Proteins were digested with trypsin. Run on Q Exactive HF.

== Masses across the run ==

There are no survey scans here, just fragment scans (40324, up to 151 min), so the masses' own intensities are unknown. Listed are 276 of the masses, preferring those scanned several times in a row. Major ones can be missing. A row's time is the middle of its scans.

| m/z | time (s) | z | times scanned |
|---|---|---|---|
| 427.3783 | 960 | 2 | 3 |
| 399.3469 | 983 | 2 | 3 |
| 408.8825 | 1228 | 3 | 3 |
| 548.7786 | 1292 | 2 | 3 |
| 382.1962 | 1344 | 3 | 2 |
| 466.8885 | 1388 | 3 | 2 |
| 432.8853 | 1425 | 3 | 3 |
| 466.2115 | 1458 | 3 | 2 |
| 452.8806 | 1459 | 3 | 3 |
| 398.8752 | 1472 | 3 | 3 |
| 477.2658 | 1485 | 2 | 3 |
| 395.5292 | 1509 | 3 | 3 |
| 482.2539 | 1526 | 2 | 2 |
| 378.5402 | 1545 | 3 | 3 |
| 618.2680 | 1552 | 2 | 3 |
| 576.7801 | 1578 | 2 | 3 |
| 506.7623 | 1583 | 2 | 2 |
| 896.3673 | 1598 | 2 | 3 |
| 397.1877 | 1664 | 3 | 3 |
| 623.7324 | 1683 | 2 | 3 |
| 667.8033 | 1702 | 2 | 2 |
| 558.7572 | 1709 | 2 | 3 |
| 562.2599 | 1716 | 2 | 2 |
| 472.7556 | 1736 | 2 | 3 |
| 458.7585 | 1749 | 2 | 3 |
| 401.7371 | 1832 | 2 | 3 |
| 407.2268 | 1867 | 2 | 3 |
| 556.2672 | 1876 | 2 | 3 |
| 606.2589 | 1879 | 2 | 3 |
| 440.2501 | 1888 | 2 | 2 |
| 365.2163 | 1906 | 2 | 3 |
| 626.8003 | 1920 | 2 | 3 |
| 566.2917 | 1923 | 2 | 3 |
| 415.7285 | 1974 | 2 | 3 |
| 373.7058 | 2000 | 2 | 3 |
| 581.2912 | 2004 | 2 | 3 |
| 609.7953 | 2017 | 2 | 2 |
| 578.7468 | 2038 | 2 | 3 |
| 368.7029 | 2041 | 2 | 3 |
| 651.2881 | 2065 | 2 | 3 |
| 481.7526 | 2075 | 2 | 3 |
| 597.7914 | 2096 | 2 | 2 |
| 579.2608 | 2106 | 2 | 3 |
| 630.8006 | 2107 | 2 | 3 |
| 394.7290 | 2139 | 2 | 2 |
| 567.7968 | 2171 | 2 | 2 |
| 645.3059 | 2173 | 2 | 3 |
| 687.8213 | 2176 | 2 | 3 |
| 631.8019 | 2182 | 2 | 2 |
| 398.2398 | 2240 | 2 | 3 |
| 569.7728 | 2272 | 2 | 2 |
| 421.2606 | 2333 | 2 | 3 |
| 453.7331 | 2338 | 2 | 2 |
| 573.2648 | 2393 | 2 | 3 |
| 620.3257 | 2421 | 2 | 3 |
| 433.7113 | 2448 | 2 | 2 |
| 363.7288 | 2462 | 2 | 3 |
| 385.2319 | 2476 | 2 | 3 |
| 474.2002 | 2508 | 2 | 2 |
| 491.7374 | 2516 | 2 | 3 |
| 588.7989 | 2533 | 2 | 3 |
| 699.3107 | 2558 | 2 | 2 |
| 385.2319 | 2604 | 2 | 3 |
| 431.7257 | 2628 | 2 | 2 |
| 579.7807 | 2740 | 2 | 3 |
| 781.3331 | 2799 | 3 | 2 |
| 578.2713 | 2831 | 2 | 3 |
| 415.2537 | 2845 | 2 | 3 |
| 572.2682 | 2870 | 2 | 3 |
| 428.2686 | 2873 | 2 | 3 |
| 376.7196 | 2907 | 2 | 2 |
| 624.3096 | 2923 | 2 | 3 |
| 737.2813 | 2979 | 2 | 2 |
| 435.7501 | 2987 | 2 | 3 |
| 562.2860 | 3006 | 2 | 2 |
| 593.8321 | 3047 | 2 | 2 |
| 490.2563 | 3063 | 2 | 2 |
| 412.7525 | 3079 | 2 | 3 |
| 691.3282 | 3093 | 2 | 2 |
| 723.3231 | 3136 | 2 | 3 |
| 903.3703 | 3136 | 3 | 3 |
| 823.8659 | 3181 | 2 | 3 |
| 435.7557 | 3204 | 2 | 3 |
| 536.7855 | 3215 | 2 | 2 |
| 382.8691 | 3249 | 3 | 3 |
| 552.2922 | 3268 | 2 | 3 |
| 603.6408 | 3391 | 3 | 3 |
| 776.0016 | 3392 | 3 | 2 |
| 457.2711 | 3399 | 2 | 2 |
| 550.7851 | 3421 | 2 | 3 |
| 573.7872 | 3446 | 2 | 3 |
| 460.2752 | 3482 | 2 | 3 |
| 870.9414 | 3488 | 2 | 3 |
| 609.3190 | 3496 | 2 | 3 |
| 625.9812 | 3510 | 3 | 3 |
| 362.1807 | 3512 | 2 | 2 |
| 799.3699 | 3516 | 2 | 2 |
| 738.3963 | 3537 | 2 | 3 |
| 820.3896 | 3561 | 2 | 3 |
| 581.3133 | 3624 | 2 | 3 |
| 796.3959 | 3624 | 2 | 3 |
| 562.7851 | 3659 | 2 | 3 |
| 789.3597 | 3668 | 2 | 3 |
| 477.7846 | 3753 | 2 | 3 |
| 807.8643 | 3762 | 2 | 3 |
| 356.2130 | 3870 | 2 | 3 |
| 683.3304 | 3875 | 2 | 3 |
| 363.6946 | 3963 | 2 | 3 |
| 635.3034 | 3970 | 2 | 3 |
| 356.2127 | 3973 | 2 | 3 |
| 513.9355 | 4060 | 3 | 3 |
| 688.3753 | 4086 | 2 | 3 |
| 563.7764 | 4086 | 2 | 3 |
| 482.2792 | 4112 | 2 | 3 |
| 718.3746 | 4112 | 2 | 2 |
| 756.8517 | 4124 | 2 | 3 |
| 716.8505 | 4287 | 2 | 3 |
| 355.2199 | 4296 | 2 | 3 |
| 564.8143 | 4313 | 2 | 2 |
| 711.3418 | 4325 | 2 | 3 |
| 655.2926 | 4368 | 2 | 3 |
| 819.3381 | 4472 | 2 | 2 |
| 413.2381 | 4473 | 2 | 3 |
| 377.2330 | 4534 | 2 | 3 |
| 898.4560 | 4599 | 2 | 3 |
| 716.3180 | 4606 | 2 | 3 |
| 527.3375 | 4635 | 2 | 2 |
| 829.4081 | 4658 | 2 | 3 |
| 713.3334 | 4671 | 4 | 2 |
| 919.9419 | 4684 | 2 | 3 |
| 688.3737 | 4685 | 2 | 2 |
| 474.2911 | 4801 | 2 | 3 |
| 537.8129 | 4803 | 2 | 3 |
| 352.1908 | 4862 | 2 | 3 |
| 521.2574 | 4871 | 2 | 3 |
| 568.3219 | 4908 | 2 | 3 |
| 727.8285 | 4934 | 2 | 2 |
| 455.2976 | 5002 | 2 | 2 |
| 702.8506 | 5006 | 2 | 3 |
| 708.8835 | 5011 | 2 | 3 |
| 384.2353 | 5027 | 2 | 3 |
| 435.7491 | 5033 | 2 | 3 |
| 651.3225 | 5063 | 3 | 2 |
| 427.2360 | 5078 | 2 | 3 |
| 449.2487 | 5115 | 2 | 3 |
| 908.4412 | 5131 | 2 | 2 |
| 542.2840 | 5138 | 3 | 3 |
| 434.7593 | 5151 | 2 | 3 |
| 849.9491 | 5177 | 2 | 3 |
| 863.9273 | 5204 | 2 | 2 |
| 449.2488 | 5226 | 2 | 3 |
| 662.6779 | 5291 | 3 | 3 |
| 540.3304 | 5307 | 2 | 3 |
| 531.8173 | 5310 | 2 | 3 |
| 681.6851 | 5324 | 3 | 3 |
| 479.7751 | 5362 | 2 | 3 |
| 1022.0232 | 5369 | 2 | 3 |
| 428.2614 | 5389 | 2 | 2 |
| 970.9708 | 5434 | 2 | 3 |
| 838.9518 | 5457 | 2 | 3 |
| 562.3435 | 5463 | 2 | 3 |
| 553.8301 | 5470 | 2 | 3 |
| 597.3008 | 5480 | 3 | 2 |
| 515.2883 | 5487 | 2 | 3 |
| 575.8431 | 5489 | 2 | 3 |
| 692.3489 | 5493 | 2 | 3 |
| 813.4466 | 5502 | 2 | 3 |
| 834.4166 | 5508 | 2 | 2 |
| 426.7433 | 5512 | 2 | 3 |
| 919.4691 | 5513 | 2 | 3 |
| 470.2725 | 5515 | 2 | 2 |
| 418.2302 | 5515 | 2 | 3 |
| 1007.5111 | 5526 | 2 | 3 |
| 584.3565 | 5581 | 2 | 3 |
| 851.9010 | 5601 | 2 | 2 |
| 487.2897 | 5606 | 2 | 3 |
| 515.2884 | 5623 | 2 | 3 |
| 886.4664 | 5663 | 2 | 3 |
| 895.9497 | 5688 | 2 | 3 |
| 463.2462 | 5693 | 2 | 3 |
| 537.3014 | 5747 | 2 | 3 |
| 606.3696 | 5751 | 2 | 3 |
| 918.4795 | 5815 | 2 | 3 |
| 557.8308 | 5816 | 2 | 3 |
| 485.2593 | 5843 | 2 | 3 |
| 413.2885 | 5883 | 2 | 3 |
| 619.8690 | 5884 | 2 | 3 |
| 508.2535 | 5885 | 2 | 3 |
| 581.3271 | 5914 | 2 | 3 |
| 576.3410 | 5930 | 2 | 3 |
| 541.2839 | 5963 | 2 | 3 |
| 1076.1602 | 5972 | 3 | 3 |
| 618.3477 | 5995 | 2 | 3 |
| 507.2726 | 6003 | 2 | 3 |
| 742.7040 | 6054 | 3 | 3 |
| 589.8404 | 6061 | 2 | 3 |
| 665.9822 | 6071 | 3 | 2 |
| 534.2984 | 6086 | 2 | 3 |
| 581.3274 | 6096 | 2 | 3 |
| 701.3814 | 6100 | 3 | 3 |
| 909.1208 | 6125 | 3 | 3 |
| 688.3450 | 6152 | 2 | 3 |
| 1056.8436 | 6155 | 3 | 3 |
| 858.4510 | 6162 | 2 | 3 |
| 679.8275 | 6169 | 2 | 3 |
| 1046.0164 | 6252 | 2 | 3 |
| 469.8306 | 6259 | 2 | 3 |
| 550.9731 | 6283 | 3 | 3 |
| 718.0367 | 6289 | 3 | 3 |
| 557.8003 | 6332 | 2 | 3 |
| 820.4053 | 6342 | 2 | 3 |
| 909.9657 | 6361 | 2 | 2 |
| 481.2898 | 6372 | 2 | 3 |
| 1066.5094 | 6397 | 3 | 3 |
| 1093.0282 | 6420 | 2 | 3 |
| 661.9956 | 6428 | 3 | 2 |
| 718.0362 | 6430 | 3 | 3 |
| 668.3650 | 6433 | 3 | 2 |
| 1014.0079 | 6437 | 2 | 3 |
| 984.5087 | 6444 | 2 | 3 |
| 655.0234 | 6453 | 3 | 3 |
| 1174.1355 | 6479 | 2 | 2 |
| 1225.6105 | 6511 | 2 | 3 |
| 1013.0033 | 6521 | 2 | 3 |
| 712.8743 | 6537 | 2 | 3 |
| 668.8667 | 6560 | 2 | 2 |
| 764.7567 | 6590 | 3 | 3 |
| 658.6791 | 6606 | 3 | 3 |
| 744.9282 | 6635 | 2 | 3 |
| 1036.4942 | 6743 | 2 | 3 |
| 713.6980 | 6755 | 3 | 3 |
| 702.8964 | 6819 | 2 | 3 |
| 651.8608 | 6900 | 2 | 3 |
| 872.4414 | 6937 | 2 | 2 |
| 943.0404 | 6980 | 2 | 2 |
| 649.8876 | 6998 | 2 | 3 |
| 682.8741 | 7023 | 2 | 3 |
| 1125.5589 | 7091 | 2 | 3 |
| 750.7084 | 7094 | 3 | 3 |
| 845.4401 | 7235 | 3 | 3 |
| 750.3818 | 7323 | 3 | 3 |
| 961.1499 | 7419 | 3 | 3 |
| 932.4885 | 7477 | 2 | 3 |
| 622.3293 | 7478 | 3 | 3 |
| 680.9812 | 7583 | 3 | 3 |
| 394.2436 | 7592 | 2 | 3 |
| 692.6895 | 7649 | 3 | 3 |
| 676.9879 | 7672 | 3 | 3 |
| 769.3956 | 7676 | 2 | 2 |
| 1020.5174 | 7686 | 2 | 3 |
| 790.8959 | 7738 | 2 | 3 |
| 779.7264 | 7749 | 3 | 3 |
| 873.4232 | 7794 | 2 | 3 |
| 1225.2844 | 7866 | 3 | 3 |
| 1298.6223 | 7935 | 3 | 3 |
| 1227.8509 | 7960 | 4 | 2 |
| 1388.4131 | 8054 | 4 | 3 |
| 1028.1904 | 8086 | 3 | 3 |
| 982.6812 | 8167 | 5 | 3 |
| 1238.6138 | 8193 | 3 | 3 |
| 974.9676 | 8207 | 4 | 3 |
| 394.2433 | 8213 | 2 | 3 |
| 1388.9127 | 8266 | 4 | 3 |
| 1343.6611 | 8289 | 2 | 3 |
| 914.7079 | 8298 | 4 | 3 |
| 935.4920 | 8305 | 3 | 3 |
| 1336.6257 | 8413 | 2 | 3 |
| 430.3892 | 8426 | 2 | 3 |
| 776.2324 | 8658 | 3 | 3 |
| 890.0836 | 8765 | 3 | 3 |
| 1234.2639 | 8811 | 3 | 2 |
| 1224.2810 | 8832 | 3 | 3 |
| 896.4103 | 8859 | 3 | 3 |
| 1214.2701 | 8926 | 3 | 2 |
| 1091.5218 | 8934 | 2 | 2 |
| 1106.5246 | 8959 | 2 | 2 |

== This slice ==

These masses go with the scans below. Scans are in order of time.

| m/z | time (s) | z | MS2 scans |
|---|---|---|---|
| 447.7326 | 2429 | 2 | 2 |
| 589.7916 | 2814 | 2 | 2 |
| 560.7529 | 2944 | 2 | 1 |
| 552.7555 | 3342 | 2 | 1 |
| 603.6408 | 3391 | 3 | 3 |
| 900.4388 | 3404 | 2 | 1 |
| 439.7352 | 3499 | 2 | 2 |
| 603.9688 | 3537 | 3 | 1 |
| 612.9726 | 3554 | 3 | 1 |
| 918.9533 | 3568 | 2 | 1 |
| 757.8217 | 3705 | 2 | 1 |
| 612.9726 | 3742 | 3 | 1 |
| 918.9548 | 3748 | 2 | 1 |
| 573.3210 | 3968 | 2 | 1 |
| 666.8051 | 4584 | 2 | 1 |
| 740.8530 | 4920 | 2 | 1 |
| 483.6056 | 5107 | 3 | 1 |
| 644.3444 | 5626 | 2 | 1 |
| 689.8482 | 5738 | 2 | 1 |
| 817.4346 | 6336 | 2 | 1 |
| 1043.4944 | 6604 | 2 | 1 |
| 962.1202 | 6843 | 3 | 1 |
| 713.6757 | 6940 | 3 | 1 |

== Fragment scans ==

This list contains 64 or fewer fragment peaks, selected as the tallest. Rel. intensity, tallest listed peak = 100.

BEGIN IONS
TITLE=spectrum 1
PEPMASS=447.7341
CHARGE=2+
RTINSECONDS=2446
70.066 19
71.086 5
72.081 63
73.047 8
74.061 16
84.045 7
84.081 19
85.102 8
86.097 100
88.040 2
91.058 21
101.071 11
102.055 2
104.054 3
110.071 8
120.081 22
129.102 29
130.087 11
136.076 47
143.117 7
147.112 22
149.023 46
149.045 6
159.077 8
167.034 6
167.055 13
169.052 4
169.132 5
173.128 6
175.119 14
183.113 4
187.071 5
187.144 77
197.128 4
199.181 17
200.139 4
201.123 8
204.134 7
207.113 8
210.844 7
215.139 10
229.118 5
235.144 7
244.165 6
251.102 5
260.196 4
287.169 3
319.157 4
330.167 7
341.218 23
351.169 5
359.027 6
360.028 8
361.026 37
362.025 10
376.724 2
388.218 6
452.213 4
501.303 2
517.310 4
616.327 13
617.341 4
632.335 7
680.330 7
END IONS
Assigned peaks: 74.061 a1, 84.081 imm. K-NH3, 86.097 imm. L/I, 88.040 imm. D, 104.054 imm. M, 129.102 y1-H2O, 130.087 y1-NH3, 147.112 y1, 187.144 a2, 197.128 b2-H2O, 215.139 b2, 287.169 y3-CH4SO, 330.167 b3, 351.169 y3, 388.218 y4-CH4SO, 452.213 y4, 501.303 y5-CH4SO, 616.327 y6-CH4SO, 617.341 y6-CH4SO 13C, 680.330 y6
Peptide: TLDLTGM(+15.99)K 0.99

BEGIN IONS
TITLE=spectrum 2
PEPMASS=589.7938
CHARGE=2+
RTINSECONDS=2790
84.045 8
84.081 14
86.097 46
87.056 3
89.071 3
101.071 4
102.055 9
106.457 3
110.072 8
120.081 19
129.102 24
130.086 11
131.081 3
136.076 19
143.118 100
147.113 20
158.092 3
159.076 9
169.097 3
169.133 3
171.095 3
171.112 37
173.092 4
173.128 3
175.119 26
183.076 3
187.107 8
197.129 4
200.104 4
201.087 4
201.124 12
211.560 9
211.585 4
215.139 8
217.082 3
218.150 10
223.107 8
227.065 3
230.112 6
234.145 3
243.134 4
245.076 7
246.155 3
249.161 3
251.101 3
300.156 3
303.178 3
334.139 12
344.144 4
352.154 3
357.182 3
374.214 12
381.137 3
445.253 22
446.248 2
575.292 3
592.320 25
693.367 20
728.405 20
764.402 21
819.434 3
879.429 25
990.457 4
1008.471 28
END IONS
Assigned peaks: 84.045 imm. E-H2O, 102.055 imm. E, 120.081 imm. F, 143.118 a2, 158.092 y1-NH3, 171.112 b2, 173.092 AT internal, 175.119 y1, 200.104 AAG internal, 217.082 ED-CO internal, 227.065 ED-H2O internal, 245.076 ED internal, 246.155 y2, 300.156 b3, 303.178 y3, 344.144 VED internal, 357.182 y4-NH3, 374.214 y4, 445.253 y5, 575.292 y6-NH3, 592.320 y6, 693.367 y7, 764.402 y8, 879.429 y9, 990.457 y10-H2O, 1008.471 y10
Peptide: AVEDATFAAGAR 0.99

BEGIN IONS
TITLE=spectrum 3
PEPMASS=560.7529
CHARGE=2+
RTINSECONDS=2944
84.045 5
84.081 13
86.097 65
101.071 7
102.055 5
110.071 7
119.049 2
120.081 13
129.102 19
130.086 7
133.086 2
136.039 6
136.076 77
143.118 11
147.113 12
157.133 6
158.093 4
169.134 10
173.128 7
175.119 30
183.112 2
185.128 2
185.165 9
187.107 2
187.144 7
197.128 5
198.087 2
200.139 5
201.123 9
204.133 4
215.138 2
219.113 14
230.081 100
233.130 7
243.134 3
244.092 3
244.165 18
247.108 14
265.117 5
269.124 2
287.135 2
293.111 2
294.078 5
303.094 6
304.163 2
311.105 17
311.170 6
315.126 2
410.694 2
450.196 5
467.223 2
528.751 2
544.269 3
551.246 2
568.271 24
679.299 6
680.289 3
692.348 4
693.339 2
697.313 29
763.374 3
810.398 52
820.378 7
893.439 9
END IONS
Assigned peaks: 84.045 imm. E-H2O, 86.097 imm. L/I, 102.055 imm. E, 136.076 imm. Y, 158.093 y1-NH3, 175.119 y1, 215.138 IE-CO internal, 243.134 IE internal, 247.108 b2-CH4SO, 265.117 TY internal, 287.135 y2-NH3, 293.111 YE internal, 304.163 y2, 311.105 b2, 450.196 y3-NH3, 467.223 y3, 528.751 p-CH4SO^2+, 551.246 y4-NH3, 568.271 y4, 679.299 y5-H2O, 680.289 y5-NH3, 697.313 y5, 810.398 y6, 893.439 y7-CH4SO
Peptide: YM(+15.99)IETYER 0.99

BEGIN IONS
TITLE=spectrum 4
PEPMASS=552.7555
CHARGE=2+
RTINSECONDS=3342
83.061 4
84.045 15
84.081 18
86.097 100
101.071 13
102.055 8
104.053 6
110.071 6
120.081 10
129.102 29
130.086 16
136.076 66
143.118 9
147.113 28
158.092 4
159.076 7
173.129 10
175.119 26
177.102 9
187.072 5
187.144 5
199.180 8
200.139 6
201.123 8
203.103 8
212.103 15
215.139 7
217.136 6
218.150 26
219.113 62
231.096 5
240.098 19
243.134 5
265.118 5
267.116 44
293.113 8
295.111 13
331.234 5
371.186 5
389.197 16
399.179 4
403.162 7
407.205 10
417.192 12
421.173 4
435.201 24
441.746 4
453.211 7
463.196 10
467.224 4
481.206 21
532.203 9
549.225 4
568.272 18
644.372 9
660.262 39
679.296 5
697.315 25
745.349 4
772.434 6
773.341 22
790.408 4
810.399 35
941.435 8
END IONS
Compared with scan 3, the neutral mass is about 15.99 Da lighter. The peaks in common include scan 3's y1, y3, y4, y5 and y6. Shifted by that mass: that scan's b2 to 295.111.
Assigned peaks: 84.045 imm. E-H2O, 86.097 imm. L/I, 102.055 imm. E, 104.053 imm. M, 136.076 imm. Y, 158.092 y1-NH3, 175.119 y1, 267.116 a2, 295.111 b2, 467.224 y3, 568.272 y4, 697.315 y5, 810.399 y6, 941.435 y7
Peptide: YMIETYER 0.99

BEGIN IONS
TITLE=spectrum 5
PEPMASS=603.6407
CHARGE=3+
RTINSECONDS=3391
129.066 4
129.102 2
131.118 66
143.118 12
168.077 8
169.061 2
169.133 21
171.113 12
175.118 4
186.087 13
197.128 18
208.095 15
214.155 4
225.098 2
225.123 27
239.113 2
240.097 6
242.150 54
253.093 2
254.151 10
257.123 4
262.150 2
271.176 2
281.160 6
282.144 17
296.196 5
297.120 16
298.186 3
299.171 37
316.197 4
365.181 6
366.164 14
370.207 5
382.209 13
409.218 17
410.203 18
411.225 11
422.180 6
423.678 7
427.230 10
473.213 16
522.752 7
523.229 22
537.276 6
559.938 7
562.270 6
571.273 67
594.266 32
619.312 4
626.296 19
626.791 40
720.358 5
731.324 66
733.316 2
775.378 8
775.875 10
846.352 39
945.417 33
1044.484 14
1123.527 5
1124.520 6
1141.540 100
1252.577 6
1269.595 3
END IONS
Assigned peaks: 143.118 GL-CO internal, 169.133 PV-CO internal, 171.113 GL internal, 175.118 y1, 186.087 QG internal, 197.128 PV internal, 214.155 a2, 225.098 DH-CO internal, 225.123 b2-NH3, 242.150 b2, 253.093 DH internal, 257.123 QQ internal, 262.150 y2, 296.196 PVV internal, 299.171 QGL internal, 366.164 y6^2+, 370.207 b3, 409.218 b4-H2O, 410.203 b4-NH3, 411.225 PVVD internal, 422.180 y3, 423.678 y7^2+, 427.230 b4, 473.213 y8^2+, 522.752 y9^2+, 523.229 y4, 562.270 y10-H2O^2+, 571.273 y10^2+, 594.266 y5, 619.312 PVVDHA internal, 626.296 y11-H2O^2+, 626.791 y11-NH3^2+, 720.358 y13^2+, 731.324 y6, 775.378 y14-H2O^2+, 775.875 y14-NH3^2+, 846.352 y7, 945.417 y8, 1044.484 y9, 1123.527 y10-H2O, 1124.520 y10-NH3, 1141.540 y10, 1252.577 y11-NH3, 1269.595 y11
Peptide: LQQGLQPVVDHATC(+57.02)SR 0.99

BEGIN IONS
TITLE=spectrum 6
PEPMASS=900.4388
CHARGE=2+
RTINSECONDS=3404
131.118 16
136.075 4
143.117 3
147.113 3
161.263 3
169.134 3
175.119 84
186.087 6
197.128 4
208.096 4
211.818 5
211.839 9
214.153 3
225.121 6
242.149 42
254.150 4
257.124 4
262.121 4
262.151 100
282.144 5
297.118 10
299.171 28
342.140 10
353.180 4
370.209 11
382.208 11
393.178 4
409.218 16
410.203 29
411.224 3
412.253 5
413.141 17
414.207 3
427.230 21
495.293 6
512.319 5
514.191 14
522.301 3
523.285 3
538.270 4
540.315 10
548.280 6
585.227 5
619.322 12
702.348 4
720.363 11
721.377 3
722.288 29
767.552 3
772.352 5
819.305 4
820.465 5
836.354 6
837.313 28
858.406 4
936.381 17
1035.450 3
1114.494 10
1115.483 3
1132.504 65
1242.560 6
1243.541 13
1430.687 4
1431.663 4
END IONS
Relative to scan 5, the neutral mass is about 9.04 Da lighter. The peaks in common include scan 5's b2, b3, b4, y1 and y2. Moved by the same mass: that scan's y3 to 413.141, y4 to 514.191, y5 to 585.227, y6 to 722.288, y7 to 837.313.
Assigned peaks: 169.134 PV-CO internal, 175.119 y1, 186.087 QG internal, 197.128 PV internal, 214.153 a2, 225.121 b2-NH3, 242.149 b2, 257.124 QQ internal, 262.151 y2, 299.171 QGL internal, 353.180 b3-NH3, 370.209 b3, 409.218 b4-H2O, 410.203 b4-NH3, 411.224 PVVD internal, 413.141 y3, 427.230 b4, 512.319 a5, 514.191 y4, 522.301 b5-H2O, 523.285 b5-NH3, 540.315 b5, 548.280 PVVDH internal, 585.227 y5, 619.322 PVVDHA internal, 722.288 y6, 819.305 y7-H2O, 837.313 y7, 936.381 y8, 1035.450 y9, 1114.494 y10-H2O, 1115.483 y10-NH3, 1132.504 y10, 1242.560 y11-H2O, 1243.541 y11-NH3
Peptide: LQQGLQPVVDHATC(+47.98)SR 0.90

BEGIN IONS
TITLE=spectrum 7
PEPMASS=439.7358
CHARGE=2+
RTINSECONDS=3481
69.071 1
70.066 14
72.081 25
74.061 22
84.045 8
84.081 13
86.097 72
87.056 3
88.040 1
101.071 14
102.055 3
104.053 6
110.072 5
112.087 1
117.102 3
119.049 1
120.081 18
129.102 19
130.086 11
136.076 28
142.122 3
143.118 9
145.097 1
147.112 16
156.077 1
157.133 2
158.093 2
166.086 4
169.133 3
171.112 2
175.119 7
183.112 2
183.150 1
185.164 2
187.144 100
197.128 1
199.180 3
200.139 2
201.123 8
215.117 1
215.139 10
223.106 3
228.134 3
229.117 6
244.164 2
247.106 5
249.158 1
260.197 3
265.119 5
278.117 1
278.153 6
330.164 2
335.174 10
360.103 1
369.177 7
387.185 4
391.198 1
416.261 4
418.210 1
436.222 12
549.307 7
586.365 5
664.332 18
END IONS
Compared with scan 1, the neutral mass is about 16.00 Da lighter. Recurring here: scan 1's b2, b3 and y1. Shifted by that mass: that scan's y3 to 335.174, y4 to 436.222, y6 to 664.332.
Assigned peaks: 74.061 a1, 84.081 imm. K-NH3, 86.097 imm. L/I, 88.040 imm. D, 104.053 imm. M, 129.102 y1-H2O, 130.086 y1-NH3, 147.112 y1, 187.144 a2, 197.128 b2-H2O, 201.123 LD-CO internal, 215.139 b2, 229.117 LD internal, 278.153 y2, 330.164 b3, 335.174 y3, 387.185 DLTG internal, 418.210 y4-H2O, 436.222 y4, 549.307 y5, 664.332 y6
Peptide: TLDLTGMK 0.99

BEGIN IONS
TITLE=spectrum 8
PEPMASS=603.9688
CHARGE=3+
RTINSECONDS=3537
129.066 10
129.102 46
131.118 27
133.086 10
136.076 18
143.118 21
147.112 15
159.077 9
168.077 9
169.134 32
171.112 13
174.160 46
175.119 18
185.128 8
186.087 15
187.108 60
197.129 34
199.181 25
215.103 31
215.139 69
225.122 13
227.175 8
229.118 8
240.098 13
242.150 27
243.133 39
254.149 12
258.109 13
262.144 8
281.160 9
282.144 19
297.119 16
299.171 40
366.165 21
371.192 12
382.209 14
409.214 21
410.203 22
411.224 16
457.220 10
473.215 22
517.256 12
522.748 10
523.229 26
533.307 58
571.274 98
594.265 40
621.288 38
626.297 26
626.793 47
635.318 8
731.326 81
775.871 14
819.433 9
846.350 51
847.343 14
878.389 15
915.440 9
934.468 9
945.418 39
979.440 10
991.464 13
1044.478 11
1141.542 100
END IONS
Assigned peaks: 143.118 GL-CO internal, 169.134 PV-CO internal, 171.112 GL internal, 175.119 y1, 187.108 VD-CO internal, 197.129 PV internal, 215.103 VD internal, 225.122 b2-NH3, 242.150 b2, 258.109 QQ(+0.98) internal, 299.171 GLQ internal, 366.165 y6^2+, 371.192 b3, 410.203 b4-H2O, 411.224 PVVD internal, 473.215 y8^2+, 522.748 y9^2+, 523.229 y4, 571.274 y10^2+, 594.265 y5, 626.297 y11-H2O^2+, 626.793 y11-NH3^2+, 731.326 y6, 775.871 y14-H2O^2+, 846.350 y7, 847.343 y7 13C, 945.418 y8, 1141.542 y10
Peptide: LQQ(+0.98)GLQPVVDHATC(+57.02)SR 0.40; alternatively LQ(+0.98)QGLQPVVDHATC(+57.02)SR 0.30; alternatively LQQGLQ(+0.98)PVVDHATC(+57.02)SR 0.25

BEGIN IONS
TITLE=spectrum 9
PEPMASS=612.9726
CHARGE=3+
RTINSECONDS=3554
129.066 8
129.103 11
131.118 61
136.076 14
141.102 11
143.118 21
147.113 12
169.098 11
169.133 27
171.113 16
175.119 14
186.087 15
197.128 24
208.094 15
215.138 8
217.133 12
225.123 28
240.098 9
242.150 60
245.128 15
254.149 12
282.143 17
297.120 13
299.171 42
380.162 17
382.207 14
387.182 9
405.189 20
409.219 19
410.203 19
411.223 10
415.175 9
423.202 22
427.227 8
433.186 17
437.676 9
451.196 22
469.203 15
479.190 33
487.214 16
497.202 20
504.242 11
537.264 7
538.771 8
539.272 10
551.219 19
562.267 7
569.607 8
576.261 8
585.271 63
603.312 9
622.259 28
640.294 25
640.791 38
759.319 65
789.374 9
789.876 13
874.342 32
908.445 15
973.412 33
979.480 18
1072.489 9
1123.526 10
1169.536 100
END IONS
Against scan 5, the neutral mass is about 28.00 Da heavier. Recurring here: scan 5's b2, b4 and y1. Shifted by that mass, divided by the ion's charge: scan 5's y4 to 551.219, y5 to 622.259, y6 to 759.319, y6^2+ to 380.162, y7 to 874.342.
Assigned peaks: 143.118 GL-CO internal, 169.133 PV-CO internal, 171.113 GL internal, 175.119 y1, 186.087 QG internal, 197.128 PV internal, 225.123 b2-NH3, 242.150 b2, 299.171 QGL internal, 380.162 y6^2+, 409.219 b4-H2O, 410.203 b4-NH3, 411.223 PVVD internal, 423.202 VDHA internal, 427.227 b4, 437.676 y7^2+, 487.214 y8^2+, 551.219 y4, 576.261 y10-H2O^2+, 585.271 y10^2+, 622.259 y5, 640.294 y11-H2O^2+, 640.791 y11-NH3^2+, 759.319 y6, 789.374 y14-H2O^2+, 789.876 y14-NH3^2+, 874.342 y7, 973.412 y8, 1072.489 y9, 1169.536 y10
Peptide: LQQGLQPVVDHATC(+57.02)S(+27.99)R 0.50; alternatively LQQGLQPVVDHAT(+27.99)C(+57.02)SR 0.40

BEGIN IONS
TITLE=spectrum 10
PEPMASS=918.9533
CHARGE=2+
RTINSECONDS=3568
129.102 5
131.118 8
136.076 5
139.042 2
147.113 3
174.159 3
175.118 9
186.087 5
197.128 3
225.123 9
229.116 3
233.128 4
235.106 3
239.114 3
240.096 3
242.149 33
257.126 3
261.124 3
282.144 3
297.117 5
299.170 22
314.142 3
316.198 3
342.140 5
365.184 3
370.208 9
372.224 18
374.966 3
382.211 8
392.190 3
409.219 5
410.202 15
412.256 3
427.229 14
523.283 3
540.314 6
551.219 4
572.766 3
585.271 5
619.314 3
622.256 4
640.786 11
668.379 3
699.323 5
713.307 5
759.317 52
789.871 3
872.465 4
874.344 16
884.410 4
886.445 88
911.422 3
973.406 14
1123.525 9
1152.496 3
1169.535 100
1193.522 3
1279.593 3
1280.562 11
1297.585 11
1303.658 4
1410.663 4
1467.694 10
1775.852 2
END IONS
Relative to scan 5, the neutral mass is about 27.99 Da heavier. Shared peaks include that scan's b2, b3, b4 and y1. Shifted by that mass: scan 5's y4 to 551.219, y5 to 622.256, y6 to 759.317, y7 to 874.344, y8 to 973.406.
Assigned peaks: 175.118 y1, 186.087 QG internal, 197.128 PV internal, 225.123 b2-NH3, 242.149 b2, 257.126 QQ internal, 299.170 QGL internal, 314.142 QQG internal, 370.208 b3, 409.219 b4-H2O, 410.202 b4-NH3, 427.229 b4, 523.283 b5-NH3, 540.314 b5, 551.219 y4, 585.271 y10^2+, 619.314 PVVDHA internal, 622.256 y5, 640.786 y11-NH3^2+, 668.379 b6, 759.317 y6, 789.871 y14-NH3^2+, 874.344 y7, 973.406 y8, 1152.496 y10-NH3, 1169.535 y10, 1279.593 y11-H2O, 1280.562 y11-NH3, 1297.585 y11, 1410.663 y12, 1467.694 y13
Peptide: LQQGLQPVVDHATC(+57.02)S(+27.99)R 0.55; alternatively LQQGLQPVVDHAT(+27.99)C(+57.02)SR 0.35

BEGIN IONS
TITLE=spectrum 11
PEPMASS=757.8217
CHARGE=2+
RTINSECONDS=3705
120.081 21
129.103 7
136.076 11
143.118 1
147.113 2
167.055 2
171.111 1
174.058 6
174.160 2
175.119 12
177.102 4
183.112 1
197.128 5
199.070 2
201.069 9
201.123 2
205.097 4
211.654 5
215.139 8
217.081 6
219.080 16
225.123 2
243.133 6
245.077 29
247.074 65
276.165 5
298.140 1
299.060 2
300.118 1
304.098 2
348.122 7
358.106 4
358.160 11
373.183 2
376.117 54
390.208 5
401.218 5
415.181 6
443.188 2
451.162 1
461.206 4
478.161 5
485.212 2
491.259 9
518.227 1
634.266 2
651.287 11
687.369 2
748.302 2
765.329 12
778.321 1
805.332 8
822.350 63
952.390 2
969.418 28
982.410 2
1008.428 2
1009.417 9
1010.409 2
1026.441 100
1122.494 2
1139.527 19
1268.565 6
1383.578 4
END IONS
Assigned peaks: 120.081 imm. F, 143.118 LG-CO internal, 171.111 LG internal, 175.119 y1, 177.102 GF-CO internal, 205.097 GF internal, 215.139 EL-CO internal, 217.081 DE-CO internal, 219.080 a2, 225.123 EL-H2O internal, 243.133 EL internal, 245.077 DE internal, 247.074 b2, 276.165 y2, 348.122 a3, 358.106 b3-H2O, 358.160 DEL internal, 373.183 y3-NH3, 376.117 b3, 390.208 y3, 415.181 DELG internal, 485.212 y8^2+, 491.259 y4, 634.266 y5-NH3, 651.287 y5, 748.302 y6-NH3, 765.329 y6, 822.350 y7, 952.390 y8-NH3, 969.418 y8, 1008.428 y9-H2O, 1009.417 y9-NH3, 1010.409 y9-NH3 13C, 1026.441 y9, 1122.494 y10-NH3, 1139.527 y10, 1268.565 y11
Peptide: MDELGFGNC(+57.02)TNTR 0.99

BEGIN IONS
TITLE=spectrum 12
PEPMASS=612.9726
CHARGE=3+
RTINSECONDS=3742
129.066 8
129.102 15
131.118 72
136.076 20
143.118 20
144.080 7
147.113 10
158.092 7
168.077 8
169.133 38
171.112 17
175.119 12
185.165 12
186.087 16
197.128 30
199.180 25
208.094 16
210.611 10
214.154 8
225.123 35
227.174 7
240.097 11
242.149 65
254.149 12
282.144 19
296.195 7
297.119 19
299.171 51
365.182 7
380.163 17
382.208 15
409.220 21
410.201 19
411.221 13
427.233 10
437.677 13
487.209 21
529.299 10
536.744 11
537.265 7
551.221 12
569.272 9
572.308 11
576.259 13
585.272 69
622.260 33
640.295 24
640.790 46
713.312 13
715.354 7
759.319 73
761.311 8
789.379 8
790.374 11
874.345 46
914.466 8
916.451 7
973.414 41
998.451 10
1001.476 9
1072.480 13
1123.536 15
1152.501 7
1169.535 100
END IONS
Against scan 5, this peptide measures about 28.00 Da heavier. The peaks in common include that scan's b2, b4 and y1. Shifted by that mass, divided by the ion's charge: scan 5's y4 to 551.221, y5 to 622.260, y6 to 759.319, y6^2+ to 380.163, y7 to 874.345.
Assigned peaks: 143.118 GL-CO internal, 158.092 y1-NH3, 169.133 PV-CO internal, 171.112 GL internal, 175.119 y1, 186.087 QG internal, 197.128 PV internal, 214.154 a2, 225.123 b2-NH3, 242.149 b2, 296.195 PVV internal, 299.171 QGL internal, 380.163 y6^2+, 409.220 b4-H2O, 410.201 b4-NH3, 411.221 PVVD internal, 427.233 b4, 437.677 y7^2+, 487.209 y8^2+, 536.744 y9^2+, 551.221 y4, 585.272 y10^2+, 622.260 y5, 640.295 y11-H2O^2+, 640.790 y11-NH3^2+, 759.319 y6, 789.379 y14-H2O^2+, 874.345 y7, 973.414 y8, 1072.480 y9, 1152.501 y10-NH3, 1169.535 y10
Peptide: LQQGLQPVVDHATC(+57.02)S(+27.99)R 0.55; alternatively LQQGLQPVVDHAT(+27.99)C(+57.02)SR 0.35

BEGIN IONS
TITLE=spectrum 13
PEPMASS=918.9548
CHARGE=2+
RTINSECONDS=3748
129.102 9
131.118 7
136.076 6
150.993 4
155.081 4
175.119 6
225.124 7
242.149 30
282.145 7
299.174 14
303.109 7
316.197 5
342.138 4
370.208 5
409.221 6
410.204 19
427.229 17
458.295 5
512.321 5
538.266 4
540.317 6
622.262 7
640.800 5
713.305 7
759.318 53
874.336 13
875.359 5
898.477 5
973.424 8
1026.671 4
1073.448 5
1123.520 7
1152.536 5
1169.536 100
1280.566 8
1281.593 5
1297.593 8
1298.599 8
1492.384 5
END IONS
Compared with scan 5, this peptide measures about 27.99 Da heavier. Recurring here: that scan's b2, b3, b4 and y1. Shifted by that mass: that scan's y5 to 622.262, y6 to 759.318, y7 to 874.336, y8 to 973.424, y10 to 1169.536.
Assigned peaks: 175.119 y1, 225.124 b2-NH3, 242.149 b2, 299.174 QGL internal, 370.208 b3, 409.221 b4-H2O, 410.204 b4-NH3, 427.229 b4, 512.321 a5, 540.317 b5, 622.262 y5, 759.318 y6, 874.336 y7, 973.424 y8, 1169.536 y10, 1280.566 y11-NH3, 1297.593 y11, 1298.599 y11 13C
Peptide: LQQGLQPVVDHATC(+57.02)S(+27.99)R 0.55; alternatively LQQGLQPVVDHAT(+27.99)C(+57.02)SR 0.35

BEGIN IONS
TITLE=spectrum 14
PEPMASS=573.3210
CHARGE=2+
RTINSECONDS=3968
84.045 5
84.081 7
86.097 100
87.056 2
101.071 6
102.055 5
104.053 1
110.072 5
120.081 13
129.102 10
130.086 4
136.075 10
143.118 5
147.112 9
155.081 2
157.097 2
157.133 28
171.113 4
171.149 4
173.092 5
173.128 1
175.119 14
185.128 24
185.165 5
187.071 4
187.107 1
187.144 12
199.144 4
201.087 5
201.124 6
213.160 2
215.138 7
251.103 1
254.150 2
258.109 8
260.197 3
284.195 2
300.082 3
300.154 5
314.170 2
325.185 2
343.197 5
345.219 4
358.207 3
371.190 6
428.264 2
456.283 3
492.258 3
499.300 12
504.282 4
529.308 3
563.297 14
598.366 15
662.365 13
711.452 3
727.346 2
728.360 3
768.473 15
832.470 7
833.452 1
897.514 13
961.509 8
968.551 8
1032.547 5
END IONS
Assigned peaks: 84.045 imm. E-H2O, 86.097 imm. L/I, 102.055 imm. E, 104.053 imm. M, 143.118 GL-CO internal, 157.133 a2, 171.113 GL internal, 173.092 AE-CO internal, 175.119 y1, 185.128 b2, 185.165 LV-CO internal, 187.071 EG internal, 201.087 AE internal, 213.160 LV internal, 258.109 AEG internal, 284.195 LVA internal, 300.154 EGL internal, 314.170 b3, 343.197 a4, 345.219 y3, 371.190 b4, 428.264 y4-CH4SO, 492.258 y4, 499.300 y5-CH4SO, 563.297 y5, 598.366 y6-CH4SO, 662.365 y6, 711.452 y7-CH4SO, 768.473 y8-CH4SO, 832.470 y8, 897.514 y9-CH4SO, 961.509 y9, 968.551 y10-CH4SO, 1032.547 y10
Peptide: IAEGLVAM(+15.99)AVR 0.99

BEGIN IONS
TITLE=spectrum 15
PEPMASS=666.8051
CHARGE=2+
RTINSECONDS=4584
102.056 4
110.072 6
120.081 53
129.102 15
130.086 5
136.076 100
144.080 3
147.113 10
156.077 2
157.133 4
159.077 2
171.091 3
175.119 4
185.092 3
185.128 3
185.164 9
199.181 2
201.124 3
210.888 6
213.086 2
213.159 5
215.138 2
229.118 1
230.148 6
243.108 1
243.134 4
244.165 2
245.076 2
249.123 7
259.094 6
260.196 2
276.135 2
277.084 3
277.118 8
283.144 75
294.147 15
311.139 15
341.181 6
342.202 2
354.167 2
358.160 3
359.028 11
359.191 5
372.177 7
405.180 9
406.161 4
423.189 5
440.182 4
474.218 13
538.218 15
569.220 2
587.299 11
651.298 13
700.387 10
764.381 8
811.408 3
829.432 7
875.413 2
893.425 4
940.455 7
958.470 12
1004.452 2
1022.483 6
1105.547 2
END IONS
Assigned peaks: 102.056 imm. E, 120.081 imm. F, 129.102 y1-H2O, 130.086 y1-NH3, 136.076 imm. Y, 147.113 y1, 201.124 ID-CO internal, 215.138 EL-CO internal, 229.118 ID internal, 230.148 y2-CH4SO, 243.134 EL internal, 245.076 DE internal, 259.094 EE internal, 276.135 y2-H2O, 277.084 EM(+15.99) internal, 277.118 y2-NH3, 283.144 a2, 294.147 y2, 311.139 b2, 342.202 LID internal, 354.167 EEL-H2O internal, 358.160 IDE internal, 359.191 y3-CH4SO, 372.177 EEL internal, 405.180 y3-H2O, 406.161 y3-NH3, 423.189 y3, 440.182 b3, 474.218 y4-CH4SO, 538.218 y4, 569.220 b4, 587.299 y5-CH4SO, 651.298 y5, 700.387 y6-CH4SO, 764.381 y6, 829.432 y7-CH4SO, 875.413 y7-H2O, 893.425 y7, 958.470 y8-CH4SO, 1004.452 y8-H2O, 1022.483 y8, 1105.547 y9-CH4SO
Peptide: YFEELIDEM(+15.99)K 0.99

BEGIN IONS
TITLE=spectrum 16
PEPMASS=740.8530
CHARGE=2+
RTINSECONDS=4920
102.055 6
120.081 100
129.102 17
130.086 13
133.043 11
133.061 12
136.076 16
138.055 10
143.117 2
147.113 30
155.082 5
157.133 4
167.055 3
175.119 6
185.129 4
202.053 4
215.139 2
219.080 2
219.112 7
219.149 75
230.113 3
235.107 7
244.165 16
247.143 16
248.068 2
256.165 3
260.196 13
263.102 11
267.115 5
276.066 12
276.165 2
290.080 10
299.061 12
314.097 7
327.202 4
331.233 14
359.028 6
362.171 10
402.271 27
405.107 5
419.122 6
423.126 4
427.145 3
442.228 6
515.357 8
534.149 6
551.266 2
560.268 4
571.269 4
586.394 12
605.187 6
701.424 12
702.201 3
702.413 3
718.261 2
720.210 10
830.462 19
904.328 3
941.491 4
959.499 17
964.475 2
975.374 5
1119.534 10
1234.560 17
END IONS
Assigned peaks: 102.055 imm. E, 120.081 imm. F, 129.102 y1-H2O, 130.086 y1-NH3, 133.043 imm. C(cam), 147.113 y1, 157.133 AI-CO internal, 185.129 AI internal, 219.149 a2, 235.107 FD-CO internal, 247.143 b2, 248.068 DC(+57.02)-CO internal, 256.165 AIA internal, 260.196 y2, 263.102 FD internal, 276.066 DC(+57.02) internal, 290.080 C(+57.02)E internal, 327.202 AIAA internal, 331.233 y3, 362.171 b3, 402.271 y4, 405.107 DC(+57.02)E internal, 419.122 C(+57.02)EE internal, 423.126 FDC(+57.02) internal, 515.357 y5, 534.149 DC(+57.02)EE internal, 551.266 y10-H2O^2+, 560.268 y10^2+, 586.394 y6, 701.424 y7, 830.462 y8, 941.491 y9-H2O, 959.499 y9, 1119.534 y10, 1234.560 y11
Peptide: VFDC(+57.02)EEDAIAAIK 0.99

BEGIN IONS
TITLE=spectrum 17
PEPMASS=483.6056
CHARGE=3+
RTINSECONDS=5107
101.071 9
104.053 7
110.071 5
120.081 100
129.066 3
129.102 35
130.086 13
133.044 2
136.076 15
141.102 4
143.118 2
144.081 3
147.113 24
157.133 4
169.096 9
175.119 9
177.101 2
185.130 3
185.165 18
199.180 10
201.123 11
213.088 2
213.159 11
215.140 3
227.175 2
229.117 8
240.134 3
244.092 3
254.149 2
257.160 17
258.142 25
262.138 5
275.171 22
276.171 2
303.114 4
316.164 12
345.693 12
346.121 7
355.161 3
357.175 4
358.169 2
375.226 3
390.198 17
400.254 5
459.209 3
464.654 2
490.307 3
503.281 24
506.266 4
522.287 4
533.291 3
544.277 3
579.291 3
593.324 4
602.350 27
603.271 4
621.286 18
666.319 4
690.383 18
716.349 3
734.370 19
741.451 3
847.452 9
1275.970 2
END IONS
Assigned peaks: 101.071 imm. Q, 120.081 imm. F, 129.102 y1-H2O, 130.086 y1-NH3, 147.113 y1, 185.165 LV-CO internal, 199.180 LL-CO internal, 201.123 DL-CO internal, 213.159 LV internal, 227.175 LL internal, 229.117 DL internal, 244.092 DQ internal, 257.160 y2-H2O, 258.142 y2-NH3, 275.171 y2, 276.171 b2, 346.121 TED internal, 357.175 LDQ internal, 390.198 y3, 459.209 TEDL internal, 503.281 y4, 602.350 y5, 603.271 b5-H2O, 621.286 b5, 734.370 b6, 847.452 b7
Peptide: KFTEDLLVLDQK 0.99

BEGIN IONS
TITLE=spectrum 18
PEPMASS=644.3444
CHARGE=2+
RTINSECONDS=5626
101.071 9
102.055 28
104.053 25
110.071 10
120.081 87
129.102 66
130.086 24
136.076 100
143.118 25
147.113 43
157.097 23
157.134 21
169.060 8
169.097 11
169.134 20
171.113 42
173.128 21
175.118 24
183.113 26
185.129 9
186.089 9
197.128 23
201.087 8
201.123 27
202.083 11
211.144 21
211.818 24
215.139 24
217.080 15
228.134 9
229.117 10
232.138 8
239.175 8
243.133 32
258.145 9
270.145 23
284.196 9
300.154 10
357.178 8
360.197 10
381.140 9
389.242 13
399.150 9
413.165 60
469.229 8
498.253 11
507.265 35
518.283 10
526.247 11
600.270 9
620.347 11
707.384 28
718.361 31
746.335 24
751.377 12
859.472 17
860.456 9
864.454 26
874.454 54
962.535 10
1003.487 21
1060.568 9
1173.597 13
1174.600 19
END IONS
Assigned peaks: 102.055 imm. E, 129.102 y1-H2O, 130.086 y1-NH3, 143.118 a2, 147.113 y1, 171.113 b2, 228.134 GVA internal, 258.145 y2-H2O, 284.196 b3, 300.154 GLE internal, 357.178 GLEG internal, 389.242 y3, 518.283 y4, 718.361 y6, 874.454 y8, 1003.487 y9, 1173.597 y11, 1174.600 y11 13C
Peptide: IGLEGVAEELEK at M+1 0.99

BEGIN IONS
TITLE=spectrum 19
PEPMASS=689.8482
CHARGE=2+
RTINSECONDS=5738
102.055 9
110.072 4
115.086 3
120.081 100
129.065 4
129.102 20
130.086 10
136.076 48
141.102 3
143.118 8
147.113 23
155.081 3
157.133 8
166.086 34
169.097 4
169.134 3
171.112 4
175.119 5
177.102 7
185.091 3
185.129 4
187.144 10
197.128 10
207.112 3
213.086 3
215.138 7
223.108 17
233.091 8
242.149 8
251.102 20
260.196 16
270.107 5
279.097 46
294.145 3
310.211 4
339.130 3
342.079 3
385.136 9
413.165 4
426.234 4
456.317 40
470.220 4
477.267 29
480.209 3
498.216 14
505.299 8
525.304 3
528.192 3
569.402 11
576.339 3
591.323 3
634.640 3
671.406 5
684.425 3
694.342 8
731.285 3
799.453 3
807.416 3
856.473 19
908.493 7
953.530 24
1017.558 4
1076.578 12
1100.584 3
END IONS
Assigned peaks: 120.081 imm. F, 129.102 y1-H2O, 130.086 y1-NH3, 136.076 imm. Y, 147.113 y1, 155.081 PG internal, 169.134 PV-CO internal, 197.128 PV internal, 251.102 a2, 260.196 y2, 270.107 PGD internal, 279.097 b2, 310.211 IPV internal, 385.136 PGDD internal, 456.317 y4, 477.267 y9^2+, 498.216 PGDDI internal, 569.402 y5, 684.425 y6, 799.453 y7, 856.473 y8, 953.530 y9, 1100.584 y10
Peptide: YDFPGDDIPVIK 0.99

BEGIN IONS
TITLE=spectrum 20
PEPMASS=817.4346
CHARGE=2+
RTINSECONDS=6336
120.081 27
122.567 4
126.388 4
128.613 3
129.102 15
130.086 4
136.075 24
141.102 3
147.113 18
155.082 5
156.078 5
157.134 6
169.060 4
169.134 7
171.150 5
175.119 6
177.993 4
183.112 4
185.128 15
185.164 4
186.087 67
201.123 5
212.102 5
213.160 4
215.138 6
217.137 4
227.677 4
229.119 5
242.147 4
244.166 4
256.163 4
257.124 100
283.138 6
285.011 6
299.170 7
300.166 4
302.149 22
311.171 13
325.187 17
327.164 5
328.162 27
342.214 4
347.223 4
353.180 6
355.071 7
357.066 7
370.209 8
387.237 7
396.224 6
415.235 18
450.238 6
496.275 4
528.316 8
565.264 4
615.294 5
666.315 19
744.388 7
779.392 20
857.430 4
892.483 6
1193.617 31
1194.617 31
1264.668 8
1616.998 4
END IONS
Assigned peaks: 120.081 imm. F, 129.102 y1-H2O, 130.086 y1-NH3, 147.113 y1, 155.082 PG internal, 157.134 AI-CO internal, 169.060 b2-NH3, 185.128 AI internal, 186.087 b2, 201.123 y2-NH3, 215.138 IT internal, 256.163 AIA internal, 257.124 b3, 299.170 NAI internal, 302.149 PGF internal, 342.214 a4, 353.180 b4-NH3, 370.209 b4, 415.235 PGFI internal, 450.238 y4, 528.316 PGFII internal, 565.264 y5, 666.315 y6, 779.392 y7, 892.483 y8, 1193.617 y11, 1194.617 y11 13C, 1264.668 y12
Peptide: ANAIAPGFIITDMTAK 0.99

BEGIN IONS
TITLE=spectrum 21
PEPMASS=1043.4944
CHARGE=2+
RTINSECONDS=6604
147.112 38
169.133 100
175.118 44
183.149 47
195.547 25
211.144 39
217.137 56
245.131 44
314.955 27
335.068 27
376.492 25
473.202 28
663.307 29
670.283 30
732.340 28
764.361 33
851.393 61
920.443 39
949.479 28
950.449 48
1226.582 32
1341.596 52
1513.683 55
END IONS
Assigned peaks: 147.112 y1, 217.137 a2, 245.131 b2, 663.307 y6, 764.361 y7, 851.393 y8, 950.449 y9, 1226.582 y11, 1341.596 y12, 1513.683 y14
Peptide: LMAGSITADEFVSTMQDAAK 0.90

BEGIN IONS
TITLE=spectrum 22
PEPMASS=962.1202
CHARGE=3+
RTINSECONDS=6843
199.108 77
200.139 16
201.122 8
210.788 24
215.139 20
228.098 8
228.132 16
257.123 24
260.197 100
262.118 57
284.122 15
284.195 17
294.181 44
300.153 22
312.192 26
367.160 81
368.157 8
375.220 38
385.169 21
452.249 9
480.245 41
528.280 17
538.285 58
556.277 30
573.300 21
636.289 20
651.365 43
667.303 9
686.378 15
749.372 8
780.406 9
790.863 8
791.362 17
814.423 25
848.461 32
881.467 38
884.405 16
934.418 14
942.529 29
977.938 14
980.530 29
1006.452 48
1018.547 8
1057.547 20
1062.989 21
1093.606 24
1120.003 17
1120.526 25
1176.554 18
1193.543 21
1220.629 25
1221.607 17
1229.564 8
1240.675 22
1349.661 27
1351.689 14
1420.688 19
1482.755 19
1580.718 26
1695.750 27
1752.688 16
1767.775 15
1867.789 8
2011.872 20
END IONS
Assigned peaks: 199.108 PT internal, 200.139 NI-CO internal, 215.139 TI internal, 228.132 NI internal, 260.197 y2, 262.118 FN internal, 284.122 b3, 294.181 PTI-H2O internal, 312.192 PTI internal, 367.160 b4-H2O, 368.157 b4-H2O 13C, 375.220 y3, 385.169 b4, 480.245 b5-H2O, 538.285 y4, 573.300 PTIFN internal, 651.365 y5, 686.378 PTIFNI internal, 790.863 y12^2+, 791.362 y12^2+ 13C, 814.423 y6, 934.418 y15^2+, 942.529 y7, 977.938 y16^2+, 1006.452 y17^2+, 1057.547 y8, 1062.989 y18^2+, 1120.003 y19^2+, 1193.543 y20^2+, 1220.629 y9, 1349.661 y10, 1420.688 y11, 1580.718 y12, 1695.750 y13, 2011.872 y17
Peptide: DAPTIFNIGSTADC(+57.02)AEYDKYIYDLK at M+1 0.99

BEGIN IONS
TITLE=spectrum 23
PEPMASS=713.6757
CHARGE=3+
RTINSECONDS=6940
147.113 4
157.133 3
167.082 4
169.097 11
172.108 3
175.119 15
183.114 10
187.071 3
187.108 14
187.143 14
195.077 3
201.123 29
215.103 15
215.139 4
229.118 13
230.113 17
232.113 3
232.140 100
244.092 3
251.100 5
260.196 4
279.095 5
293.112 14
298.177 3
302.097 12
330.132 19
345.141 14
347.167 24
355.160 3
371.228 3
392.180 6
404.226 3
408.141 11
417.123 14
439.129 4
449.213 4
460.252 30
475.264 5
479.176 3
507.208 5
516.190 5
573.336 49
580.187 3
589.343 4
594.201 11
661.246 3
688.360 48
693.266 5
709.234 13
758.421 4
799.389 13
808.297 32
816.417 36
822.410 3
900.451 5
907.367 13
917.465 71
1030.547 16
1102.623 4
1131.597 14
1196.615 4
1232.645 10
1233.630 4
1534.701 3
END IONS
Assigned peaks: 175.119 y1, 183.114 VT-H2O internal, 187.071 DA internal, 187.108 a2, 187.143 TI-CO internal, 201.123 VT internal, 215.103 b2, 215.139 TI internal, 229.118 EV internal, 230.113 TQ internal, 232.140 y2, 244.092 QD internal, 251.100 DY-CO internal, 279.095 DY internal, 293.112 YE internal, 302.097 DDA internal, 330.132 b3, 345.141 TQD internal, 347.167 y3, 392.180 YEV internal, 408.141 DYE internal, 417.123 DDAD internal, 460.252 y4, 479.176 ADYE internal, 507.208 DYEV internal, 516.190 b5, 573.336 y5, 661.246 b6-H2O, 688.360 y6, 799.389 y7-NH3, 808.297 b7, 816.417 y7, 907.367 b8, 917.465 y8, 1030.547 y9, 1131.597 y10, 1232.645 y11, 1233.630 y11 13C
Peptide: VDDADYEVTTITQDIIDGR 0.99

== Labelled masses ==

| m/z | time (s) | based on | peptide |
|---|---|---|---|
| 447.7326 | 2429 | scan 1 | TLDLTGM(+15.99)K |
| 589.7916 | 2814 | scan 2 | AVEDATFAAGAR |
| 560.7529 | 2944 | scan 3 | YM(+15.99)IETYER |
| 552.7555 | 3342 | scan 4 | YMIETYER |
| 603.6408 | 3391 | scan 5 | LQQGLQPVVDHATC(+57.02)SR |
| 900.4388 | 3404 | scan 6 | LQQGLQPVVDHATC(+47.98)SR |
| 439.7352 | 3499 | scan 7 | TLDLTGMK |
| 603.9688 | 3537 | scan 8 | LQQ(+0.98)GLQPVVDHATC(+57.02)SR (site uncertain) |
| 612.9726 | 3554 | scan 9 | LQQGLQPVVDHATC(+57.02)S(+27.99)R (site uncertain) |
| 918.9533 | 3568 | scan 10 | LQQGLQPVVDHATC(+57.02)S(+27.99)R (site uncertain) |
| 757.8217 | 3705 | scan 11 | MDELGFGNC(+57.02)TNTR |
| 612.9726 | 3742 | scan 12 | LQQGLQPVVDHATC(+57.02)S(+27.99)R (site uncertain) |
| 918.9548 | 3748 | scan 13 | LQQGLQPVVDHATC(+57.02)S(+27.99)R (site uncertain) |
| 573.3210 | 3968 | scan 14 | IAEGLVAM(+15.99)AVR |
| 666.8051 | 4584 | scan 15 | YFEELIDEM(+15.99)K |
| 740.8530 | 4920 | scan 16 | VFDC(+57.02)EEDAIAAIK |
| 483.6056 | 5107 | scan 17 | KFTEDLLVLDQK |
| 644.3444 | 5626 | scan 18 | IGLEGVAEELEK at M+1 |
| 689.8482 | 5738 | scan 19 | YDFPGDDIPVIK |
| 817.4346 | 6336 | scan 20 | ANAIAPGFIITDMTAK |
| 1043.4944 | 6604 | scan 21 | LMAGSITADEFVSTMQDAAK |
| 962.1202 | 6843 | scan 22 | DAPTIFNIGSTADC(+57.02)AEYDKYIYDLK at M+1 |
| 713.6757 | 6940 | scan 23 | VDDADYEVTTITQDIIDGR |